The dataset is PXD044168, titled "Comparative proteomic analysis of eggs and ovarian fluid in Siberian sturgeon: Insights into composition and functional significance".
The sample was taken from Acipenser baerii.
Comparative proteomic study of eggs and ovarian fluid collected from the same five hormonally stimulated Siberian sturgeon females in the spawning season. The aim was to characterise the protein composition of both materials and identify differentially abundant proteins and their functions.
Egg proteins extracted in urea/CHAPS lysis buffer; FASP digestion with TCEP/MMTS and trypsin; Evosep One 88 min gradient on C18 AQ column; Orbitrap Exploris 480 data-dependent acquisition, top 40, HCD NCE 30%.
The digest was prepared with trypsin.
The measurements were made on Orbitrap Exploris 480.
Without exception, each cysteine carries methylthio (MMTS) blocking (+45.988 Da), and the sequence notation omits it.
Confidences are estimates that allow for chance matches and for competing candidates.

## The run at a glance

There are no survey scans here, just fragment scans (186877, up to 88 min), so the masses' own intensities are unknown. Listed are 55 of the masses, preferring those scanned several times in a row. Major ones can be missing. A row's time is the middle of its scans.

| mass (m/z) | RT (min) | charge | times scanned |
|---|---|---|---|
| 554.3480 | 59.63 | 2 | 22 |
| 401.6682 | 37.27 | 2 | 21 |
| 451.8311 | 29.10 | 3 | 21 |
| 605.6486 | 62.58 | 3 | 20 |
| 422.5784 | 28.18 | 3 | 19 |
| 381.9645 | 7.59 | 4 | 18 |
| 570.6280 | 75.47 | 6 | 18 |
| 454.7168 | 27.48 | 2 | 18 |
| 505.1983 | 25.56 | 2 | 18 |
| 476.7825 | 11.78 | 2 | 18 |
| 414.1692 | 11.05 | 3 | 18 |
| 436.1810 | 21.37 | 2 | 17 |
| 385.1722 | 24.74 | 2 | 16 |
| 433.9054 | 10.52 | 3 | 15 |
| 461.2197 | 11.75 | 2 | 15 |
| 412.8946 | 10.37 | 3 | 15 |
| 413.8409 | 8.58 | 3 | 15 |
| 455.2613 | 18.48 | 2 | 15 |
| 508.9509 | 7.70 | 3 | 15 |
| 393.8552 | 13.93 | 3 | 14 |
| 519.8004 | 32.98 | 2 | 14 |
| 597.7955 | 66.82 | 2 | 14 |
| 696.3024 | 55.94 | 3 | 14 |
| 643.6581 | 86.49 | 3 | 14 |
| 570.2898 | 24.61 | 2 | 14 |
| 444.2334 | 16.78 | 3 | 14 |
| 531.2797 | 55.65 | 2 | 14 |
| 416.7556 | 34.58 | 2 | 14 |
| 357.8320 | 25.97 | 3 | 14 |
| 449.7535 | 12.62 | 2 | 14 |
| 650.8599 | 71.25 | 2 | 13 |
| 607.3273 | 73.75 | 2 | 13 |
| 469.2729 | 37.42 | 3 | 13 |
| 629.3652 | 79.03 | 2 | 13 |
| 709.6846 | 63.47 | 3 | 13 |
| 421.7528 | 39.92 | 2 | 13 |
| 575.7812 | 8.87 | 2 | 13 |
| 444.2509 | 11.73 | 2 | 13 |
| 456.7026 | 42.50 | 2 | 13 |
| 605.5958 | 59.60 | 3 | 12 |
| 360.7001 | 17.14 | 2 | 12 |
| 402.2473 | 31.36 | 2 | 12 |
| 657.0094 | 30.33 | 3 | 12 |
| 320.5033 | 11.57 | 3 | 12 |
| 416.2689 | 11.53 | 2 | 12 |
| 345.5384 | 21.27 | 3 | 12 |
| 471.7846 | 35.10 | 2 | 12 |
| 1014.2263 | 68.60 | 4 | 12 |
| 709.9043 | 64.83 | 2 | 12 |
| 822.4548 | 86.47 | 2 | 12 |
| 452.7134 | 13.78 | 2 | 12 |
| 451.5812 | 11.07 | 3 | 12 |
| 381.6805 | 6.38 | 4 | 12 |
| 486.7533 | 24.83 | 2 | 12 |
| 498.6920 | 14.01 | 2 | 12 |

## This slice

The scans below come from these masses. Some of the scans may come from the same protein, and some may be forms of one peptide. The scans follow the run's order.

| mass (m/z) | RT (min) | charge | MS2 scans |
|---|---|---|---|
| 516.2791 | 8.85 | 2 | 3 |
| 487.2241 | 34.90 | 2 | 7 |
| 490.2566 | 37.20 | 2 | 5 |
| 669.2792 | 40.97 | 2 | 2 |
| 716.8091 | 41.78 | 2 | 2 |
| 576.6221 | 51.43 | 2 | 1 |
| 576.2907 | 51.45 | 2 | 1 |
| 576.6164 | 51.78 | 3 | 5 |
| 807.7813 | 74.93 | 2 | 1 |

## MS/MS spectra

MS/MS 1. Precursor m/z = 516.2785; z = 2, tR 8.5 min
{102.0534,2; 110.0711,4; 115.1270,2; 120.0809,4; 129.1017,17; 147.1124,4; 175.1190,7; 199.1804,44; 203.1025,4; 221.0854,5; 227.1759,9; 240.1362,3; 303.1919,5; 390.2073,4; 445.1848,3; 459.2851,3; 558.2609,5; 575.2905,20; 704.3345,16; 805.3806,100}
Top hit: LITENASQR - 90%
From: Isocitrate dehydrogenase [NAD] subunit, mitochondrial (Idh3a, A0AAD8D1U2, Acipenser oxyrinchus)
Marked peaks:
175.1190: y1
199.1804: a2
227.1759: b2
390.2073: y3
558.2609: y5-NH3
575.2905: y5
704.3345: y6
805.3806: y7

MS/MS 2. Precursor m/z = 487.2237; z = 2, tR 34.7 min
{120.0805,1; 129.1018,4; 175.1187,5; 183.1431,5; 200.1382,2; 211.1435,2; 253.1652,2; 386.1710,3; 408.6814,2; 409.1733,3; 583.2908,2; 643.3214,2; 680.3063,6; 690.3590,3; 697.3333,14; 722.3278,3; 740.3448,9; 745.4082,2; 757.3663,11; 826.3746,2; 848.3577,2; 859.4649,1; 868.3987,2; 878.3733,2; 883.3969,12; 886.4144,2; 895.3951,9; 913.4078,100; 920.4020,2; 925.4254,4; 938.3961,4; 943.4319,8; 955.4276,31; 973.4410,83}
Top hit: unknown

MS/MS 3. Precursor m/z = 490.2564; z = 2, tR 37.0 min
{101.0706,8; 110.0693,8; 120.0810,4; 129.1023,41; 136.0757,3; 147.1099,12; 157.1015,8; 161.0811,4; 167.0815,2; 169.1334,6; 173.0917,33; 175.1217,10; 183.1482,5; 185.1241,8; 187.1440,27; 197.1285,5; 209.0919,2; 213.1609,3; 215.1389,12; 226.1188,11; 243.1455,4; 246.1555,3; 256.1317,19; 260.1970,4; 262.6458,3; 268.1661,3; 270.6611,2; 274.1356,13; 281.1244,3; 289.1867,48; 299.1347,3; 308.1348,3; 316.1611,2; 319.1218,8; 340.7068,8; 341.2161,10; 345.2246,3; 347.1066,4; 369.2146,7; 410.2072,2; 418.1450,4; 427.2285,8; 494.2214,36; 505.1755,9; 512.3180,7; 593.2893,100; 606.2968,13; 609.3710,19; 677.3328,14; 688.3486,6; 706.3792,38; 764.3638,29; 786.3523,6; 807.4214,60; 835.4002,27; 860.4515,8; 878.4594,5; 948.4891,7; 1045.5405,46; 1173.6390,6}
Top hit: TATIVCVAR - 99%
From: Ig-like domain-containing protein (AOXY_G31932, A0AAD8CK98, Acipenser oxyrinchus)
Marked peaks:
173.0917: b2
175.1217: y1
187.1440: int(TI-CO)
197.1285: int(TI-H2O)
213.1609: int(IV)
215.1389: int(TI)
246.1555: y2
256.1317: b3-H2O
345.2246: y3
369.2146: b4-H2O
494.2214: y4
593.2893: y5
706.3792: y6
807.4214: y7
860.4515: y8-H2O
878.4594: y8

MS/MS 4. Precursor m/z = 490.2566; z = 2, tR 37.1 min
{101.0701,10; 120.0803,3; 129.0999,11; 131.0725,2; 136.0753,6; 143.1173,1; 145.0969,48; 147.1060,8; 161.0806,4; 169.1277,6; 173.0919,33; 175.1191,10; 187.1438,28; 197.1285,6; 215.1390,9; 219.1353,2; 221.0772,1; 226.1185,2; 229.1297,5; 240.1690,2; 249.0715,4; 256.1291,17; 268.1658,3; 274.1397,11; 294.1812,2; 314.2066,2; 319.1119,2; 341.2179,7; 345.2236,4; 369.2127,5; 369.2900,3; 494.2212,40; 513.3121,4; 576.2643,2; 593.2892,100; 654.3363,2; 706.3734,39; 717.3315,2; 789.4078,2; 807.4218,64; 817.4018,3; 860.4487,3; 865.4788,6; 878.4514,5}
The same precursor as scan 3 and at about the same time. Recurring here: scan 3's b2, y1, y3, y4, y5, y6, y7 and y8.
Top hit: TATIVCVAR - 99%
From: Ig-like domain-containing protein (AOXY_G31932, A0AAD8CK98, Acipenser oxyrinchus)
Marked peaks:
145.0969: a2
173.0919: b2
175.1191: y1
187.1438: int(TI-CO)
197.1285: int(TI-H2O)
215.1390: int(TI)
221.0772: int(VC-CO)
229.1297: y2-NH3
249.0715: int(VC)
256.1291: b3-H2O
274.1397: b3
314.2066: int(TIV)
345.2236: y3
369.2127: b4-H2O
494.2212: y4
576.2643: y5-NH3
593.2892: y5
706.3734: y6
789.4078: y7-H2O
807.4218: y7
860.4487: y8-H2O
878.4514: y8

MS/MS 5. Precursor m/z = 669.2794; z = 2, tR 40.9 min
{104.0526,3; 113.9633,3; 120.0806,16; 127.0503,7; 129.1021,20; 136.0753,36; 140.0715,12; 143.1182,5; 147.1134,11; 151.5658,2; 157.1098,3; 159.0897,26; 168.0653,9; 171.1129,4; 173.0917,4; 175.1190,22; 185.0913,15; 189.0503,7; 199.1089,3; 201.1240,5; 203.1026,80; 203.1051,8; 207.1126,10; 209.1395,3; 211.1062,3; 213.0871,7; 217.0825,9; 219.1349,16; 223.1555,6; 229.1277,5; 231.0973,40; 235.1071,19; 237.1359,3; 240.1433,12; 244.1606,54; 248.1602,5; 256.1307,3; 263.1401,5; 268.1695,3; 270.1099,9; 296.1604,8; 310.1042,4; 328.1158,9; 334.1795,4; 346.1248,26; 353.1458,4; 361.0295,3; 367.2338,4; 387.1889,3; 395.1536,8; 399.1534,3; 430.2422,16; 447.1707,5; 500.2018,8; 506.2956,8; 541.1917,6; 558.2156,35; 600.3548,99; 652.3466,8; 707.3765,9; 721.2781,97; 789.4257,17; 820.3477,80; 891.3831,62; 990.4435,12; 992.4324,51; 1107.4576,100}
Top hit: TEDTAVYYCAR - 99%
From: Ig-like domain-containing protein (AOXY_G31932, A0AAD8CK98, Acipenser oxyrinchus)
Marked peaks:
136.0753: immonium Y
143.1182: int(AV-CO)
157.1098: y1-H2O
171.1129: int(AV)
173.0917: int(TA)
175.1190: y1
203.1026: a2
213.0871: b2-H2O
217.0825: int(DT)
229.1277: y2-NH3
231.0973: b2
263.1401: int(VY)
328.1158: b3-H2O
346.1248: b3
387.1889: int(DTAV)
395.1536: y3
447.1707: b4
500.2018: b5-H2O
541.1917: y4-NH3
558.2156: y4
721.2781: y5
820.3477: y6
891.3831: y7
992.4324: y8
1107.4576: y9

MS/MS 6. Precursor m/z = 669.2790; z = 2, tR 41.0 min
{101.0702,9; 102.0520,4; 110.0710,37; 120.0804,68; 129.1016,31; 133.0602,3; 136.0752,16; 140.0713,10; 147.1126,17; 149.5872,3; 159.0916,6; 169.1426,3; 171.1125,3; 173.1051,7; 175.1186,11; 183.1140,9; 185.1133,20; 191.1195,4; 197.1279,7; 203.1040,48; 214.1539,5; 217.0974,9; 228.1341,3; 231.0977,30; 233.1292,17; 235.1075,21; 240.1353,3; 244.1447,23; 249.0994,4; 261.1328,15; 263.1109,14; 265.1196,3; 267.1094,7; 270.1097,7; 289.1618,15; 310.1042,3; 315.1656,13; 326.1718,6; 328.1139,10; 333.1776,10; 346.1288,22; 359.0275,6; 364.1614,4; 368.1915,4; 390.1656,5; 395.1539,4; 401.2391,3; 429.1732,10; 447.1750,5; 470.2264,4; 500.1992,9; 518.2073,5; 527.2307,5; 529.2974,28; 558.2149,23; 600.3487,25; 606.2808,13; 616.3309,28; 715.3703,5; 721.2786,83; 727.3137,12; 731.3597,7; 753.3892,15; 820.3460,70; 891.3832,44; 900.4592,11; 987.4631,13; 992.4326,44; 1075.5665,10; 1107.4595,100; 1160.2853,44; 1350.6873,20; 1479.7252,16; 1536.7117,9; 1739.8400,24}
The same precursor as scan 5 and at about the same time. The peaks in common include scan 5's y1, y3, y4, y5, y6, y7, y8 and y9.
Top hit: TEDTAVYYCAR - 99%
From: Ig-like domain-containing protein (AOXY_G31932, A0AAD8CK98, Acipenser oxyrinchus)
Marked peaks:
136.0752: immonium Y
171.1125: int(AV)
175.1186: y1
203.1040: a2
231.0977: b2
328.1139: b3-H2O
346.1288: b3
395.1539: y3
447.1750: b4
500.1992: b5-H2O
518.2073: b5
558.2149: y4
721.2786: y5
820.3460: y6
891.3832: y7
992.4326: y8
1107.4595: y9

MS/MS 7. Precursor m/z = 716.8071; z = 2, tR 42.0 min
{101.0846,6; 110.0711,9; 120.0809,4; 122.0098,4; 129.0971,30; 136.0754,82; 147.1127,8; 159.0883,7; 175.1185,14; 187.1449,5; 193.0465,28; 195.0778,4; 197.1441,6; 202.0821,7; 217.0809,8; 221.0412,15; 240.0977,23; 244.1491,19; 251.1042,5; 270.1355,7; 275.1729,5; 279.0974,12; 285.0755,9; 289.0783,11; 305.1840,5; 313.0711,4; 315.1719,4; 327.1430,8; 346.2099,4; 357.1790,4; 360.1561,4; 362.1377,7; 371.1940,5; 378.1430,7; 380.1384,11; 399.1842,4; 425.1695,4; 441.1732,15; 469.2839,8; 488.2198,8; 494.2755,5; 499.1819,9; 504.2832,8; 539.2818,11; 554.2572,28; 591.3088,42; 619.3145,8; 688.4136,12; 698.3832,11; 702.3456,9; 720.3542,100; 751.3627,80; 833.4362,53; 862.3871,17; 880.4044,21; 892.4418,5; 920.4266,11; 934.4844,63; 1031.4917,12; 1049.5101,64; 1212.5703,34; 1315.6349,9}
Top hit: ACYDTIESETVR - 99%
From: Isocitrate dehydrogenase [NAD] subunit, mitochondrial (Idh3a, A0AAD8D1U2, Acipenser oxyrinchus)
Marked peaks:
136.0754: immonium Y
175.1185: y1
193.0465: a2
217.0809: int(DT)
221.0412: b2
251.1042: int(YD-CO)
279.0974: int(YD)
591.3088: y5
702.3456: y6-H2O
720.3542: y6
833.4362: y7
934.4844: y8
1031.4917: y9-H2O
1049.5101: y9
1212.5703: y10

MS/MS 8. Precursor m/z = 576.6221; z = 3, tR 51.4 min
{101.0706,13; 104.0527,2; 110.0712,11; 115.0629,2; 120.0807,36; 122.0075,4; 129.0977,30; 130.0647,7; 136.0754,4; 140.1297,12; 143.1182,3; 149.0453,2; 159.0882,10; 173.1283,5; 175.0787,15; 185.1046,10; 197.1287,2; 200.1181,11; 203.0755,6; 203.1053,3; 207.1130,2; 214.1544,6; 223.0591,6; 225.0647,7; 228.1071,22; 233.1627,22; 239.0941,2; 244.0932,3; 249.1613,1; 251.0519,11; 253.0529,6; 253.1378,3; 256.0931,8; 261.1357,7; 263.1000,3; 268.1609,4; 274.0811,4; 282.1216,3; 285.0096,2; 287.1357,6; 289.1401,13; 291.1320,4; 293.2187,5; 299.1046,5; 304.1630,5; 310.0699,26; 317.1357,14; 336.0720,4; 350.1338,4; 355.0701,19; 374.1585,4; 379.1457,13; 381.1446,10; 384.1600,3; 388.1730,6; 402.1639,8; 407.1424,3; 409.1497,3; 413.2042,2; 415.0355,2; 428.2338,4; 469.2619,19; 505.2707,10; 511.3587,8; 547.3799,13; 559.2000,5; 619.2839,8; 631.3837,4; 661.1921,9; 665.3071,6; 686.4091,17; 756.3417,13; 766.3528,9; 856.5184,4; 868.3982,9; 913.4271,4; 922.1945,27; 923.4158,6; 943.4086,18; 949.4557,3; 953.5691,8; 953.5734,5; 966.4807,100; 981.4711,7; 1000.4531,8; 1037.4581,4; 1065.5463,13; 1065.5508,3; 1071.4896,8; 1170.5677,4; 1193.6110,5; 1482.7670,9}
Top hit: IFDSAQVPIHWEER picked at isotope +1 - 85%
From: Isocitrate dehydrogenase [NAD] subunit, mitochondrial (Idh3a, A0AAD8D1U2, Acipenser oxyrinchus)
Marked peaks:
101.0706: immonium Q
110.0712: immonium H
120.0807: immonium F
233.1627: a2
287.1357: y2-NH3
304.1630: y2
350.1338: int(FDS)
402.1639: int(DSAQ)
619.2839: y4
756.3417: y5
949.4557: y7-NH3
966.4807: y7
1065.5463: y8
1193.6110: y9

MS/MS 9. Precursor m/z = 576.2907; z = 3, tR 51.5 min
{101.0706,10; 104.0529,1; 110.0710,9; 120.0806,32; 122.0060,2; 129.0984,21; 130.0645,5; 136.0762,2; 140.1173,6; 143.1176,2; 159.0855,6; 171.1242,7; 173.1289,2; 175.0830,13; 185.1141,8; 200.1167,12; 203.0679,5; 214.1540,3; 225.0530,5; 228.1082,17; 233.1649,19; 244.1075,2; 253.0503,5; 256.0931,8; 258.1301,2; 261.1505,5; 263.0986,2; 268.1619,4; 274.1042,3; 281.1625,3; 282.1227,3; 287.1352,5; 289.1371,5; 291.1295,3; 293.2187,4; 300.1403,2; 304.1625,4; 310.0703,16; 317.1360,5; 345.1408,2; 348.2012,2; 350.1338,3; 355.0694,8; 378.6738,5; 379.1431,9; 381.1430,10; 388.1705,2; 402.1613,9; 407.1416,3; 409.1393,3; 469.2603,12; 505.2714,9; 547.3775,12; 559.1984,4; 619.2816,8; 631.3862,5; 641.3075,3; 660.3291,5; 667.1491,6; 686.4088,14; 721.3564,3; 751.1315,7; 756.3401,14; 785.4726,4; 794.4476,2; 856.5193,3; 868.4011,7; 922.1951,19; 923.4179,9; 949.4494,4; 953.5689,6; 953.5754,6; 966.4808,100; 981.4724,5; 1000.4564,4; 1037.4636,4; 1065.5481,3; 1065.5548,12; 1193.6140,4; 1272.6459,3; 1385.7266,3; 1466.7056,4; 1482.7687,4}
Top hit: IFDSAQVPIHWEER - 95%
From: Isocitrate dehydrogenase [NAD] subunit, mitochondrial (Idh3a, A0AAD8D1U2, Acipenser oxyrinchus)
Marked peaks:
101.0706: immonium Q
110.0710: immonium H
120.0806: immonium F
233.1649: a2
256.0931: int(DSA-H2O)
274.1042: int(DSA)
287.1352: y2-NH3
304.1625: y2
348.2012: int(PIH)
350.1338: int(FDS)
378.6738: y5²⁺
402.1613: int(DSAQ)
619.2816: y4
756.3401: y5
949.4494: y7-NH3
966.4808: y7
1065.5481: y8
1193.6140: y9
1466.7056: y12

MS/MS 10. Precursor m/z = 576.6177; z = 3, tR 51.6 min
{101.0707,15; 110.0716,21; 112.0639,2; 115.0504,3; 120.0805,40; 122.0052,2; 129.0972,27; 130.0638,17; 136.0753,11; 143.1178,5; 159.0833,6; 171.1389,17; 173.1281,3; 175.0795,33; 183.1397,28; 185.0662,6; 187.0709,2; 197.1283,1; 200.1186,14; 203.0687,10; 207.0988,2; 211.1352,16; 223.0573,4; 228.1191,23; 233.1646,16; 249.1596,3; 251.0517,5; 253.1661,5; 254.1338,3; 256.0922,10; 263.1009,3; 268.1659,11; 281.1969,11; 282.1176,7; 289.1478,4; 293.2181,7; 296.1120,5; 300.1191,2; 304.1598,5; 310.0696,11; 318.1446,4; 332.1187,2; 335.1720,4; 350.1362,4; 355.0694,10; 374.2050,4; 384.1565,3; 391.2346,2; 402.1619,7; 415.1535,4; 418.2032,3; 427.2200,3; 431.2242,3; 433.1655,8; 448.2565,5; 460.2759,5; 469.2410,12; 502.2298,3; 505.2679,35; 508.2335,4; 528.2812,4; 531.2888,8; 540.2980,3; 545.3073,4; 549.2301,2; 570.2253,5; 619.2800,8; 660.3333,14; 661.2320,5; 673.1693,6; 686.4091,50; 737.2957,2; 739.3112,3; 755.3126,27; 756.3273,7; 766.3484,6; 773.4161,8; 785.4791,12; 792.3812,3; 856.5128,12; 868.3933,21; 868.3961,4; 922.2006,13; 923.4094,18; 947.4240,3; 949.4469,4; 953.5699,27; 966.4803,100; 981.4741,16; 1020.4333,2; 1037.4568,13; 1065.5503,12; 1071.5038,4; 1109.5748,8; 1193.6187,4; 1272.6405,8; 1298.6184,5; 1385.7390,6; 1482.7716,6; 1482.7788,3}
Top hit: IFDSAQ(deam)VPIHWEER - 30%; alternatively IFDSAQVPIHWEER picked at isotope +1 - 5%
A deamidated peptide is hard to tell from a heavier isotope of the unmodified one.
From: Isocitrate dehydrogenase [NAD] subunit, mitochondrial (Idh3a, A0AAD8D1U2, Acipenser oxyrinchus), if the peptide is right
Marked peaks under the best match:
110.0716: immonium H
120.0805: immonium F
233.1646: a2
304.1598: y2
350.1362: int(FDS)
619.2800: y4
739.3112: y5-NH3
756.3273: y5
949.4469: y7-NH3
966.4803: y7
1065.5503: y8
1109.5748: b10

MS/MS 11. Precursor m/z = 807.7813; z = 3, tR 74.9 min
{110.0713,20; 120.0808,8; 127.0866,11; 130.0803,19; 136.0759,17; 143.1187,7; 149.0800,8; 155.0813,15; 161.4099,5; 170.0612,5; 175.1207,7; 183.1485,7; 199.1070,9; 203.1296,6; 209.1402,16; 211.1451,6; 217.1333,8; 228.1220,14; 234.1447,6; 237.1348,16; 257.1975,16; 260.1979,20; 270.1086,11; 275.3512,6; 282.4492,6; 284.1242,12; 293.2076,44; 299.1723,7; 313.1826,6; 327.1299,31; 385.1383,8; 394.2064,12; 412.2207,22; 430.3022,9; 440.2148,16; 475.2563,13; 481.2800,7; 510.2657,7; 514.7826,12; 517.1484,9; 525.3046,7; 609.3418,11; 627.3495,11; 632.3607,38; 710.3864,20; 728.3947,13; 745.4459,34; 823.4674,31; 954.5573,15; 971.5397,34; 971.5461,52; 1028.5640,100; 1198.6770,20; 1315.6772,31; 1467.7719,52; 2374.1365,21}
Top hit: AGGIQTVTIIPGDGIGPEISDAVIK - 90%
From: Isocitrate dehydrogenase [NAD] subunit, mitochondrial (Idh3a, A0AAD8D1U2, Acipenser oxyrinchus)
Marked peaks:
127.0866: int(PG-CO)
155.0813: int(PG)
183.1485: int(IP-CO)
211.1451: int(IP)
260.1979: y2
270.1086: int(PGD)
284.1242: int(GPE)
299.1723: b4
327.1299: int(PGDG)
430.3022: y4
440.2148: int(PGDGI)
510.2657: b6-H2O
514.7826: y10²⁺
609.3418: b7-H2O
627.3495: b7
632.3607: y6
710.3864: b8-H2O
728.3947: b8
745.4459: y7
823.4674: b9-H2O
954.5573: b10
971.5397: y9
1028.5640: y10
1198.6770: y12
1467.7719: y15

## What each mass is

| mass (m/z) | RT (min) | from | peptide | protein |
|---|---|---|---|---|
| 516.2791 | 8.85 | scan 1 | LITENASQR | Idh3a |
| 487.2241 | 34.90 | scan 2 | unknown | - |
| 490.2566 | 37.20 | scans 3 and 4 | TATIVCVAR | Ig-like domain-containing protein (A0AAD8CK98) |
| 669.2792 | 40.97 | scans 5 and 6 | TEDTAVYYCAR | Ig-like domain-containing protein (A0AAD8CK98) |
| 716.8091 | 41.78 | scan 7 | ACYDTIESETVR | Idh3a |
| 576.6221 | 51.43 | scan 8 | IFDSAQVPIHWEER picked at isotope +1 | Idh3a |
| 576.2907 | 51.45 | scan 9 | IFDSAQVPIHWEER | Idh3a |
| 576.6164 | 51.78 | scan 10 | IFDSAQ(deam)VPIHWEER (only a guess) | Idh3a, if the peptide is right |
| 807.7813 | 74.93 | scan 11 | AGGIQTVTIIPGDGIGPEISDAVIK | Idh3a |

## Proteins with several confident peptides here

- Scans 1, 7, 8, 9 and 11: 4 peptides of Isocitrate dehydrogenase [NAD] subunit, mitochondrial (Idh3a, A0AAD8D1U2, Acipenser oxyrinchus). These scans cover residues 50-88, 192-200 and 352-363 of its 388 residues. Scan 10 may belong here too.
- Scans 3, 4, 5 and 6: 2 peptides of Ig-like domain-containing protein (AOXY_G31932, A0AAD8CK98, Acipenser oxyrinchus). These scans cover residues 104-114 and 263-271 of its 586 residues.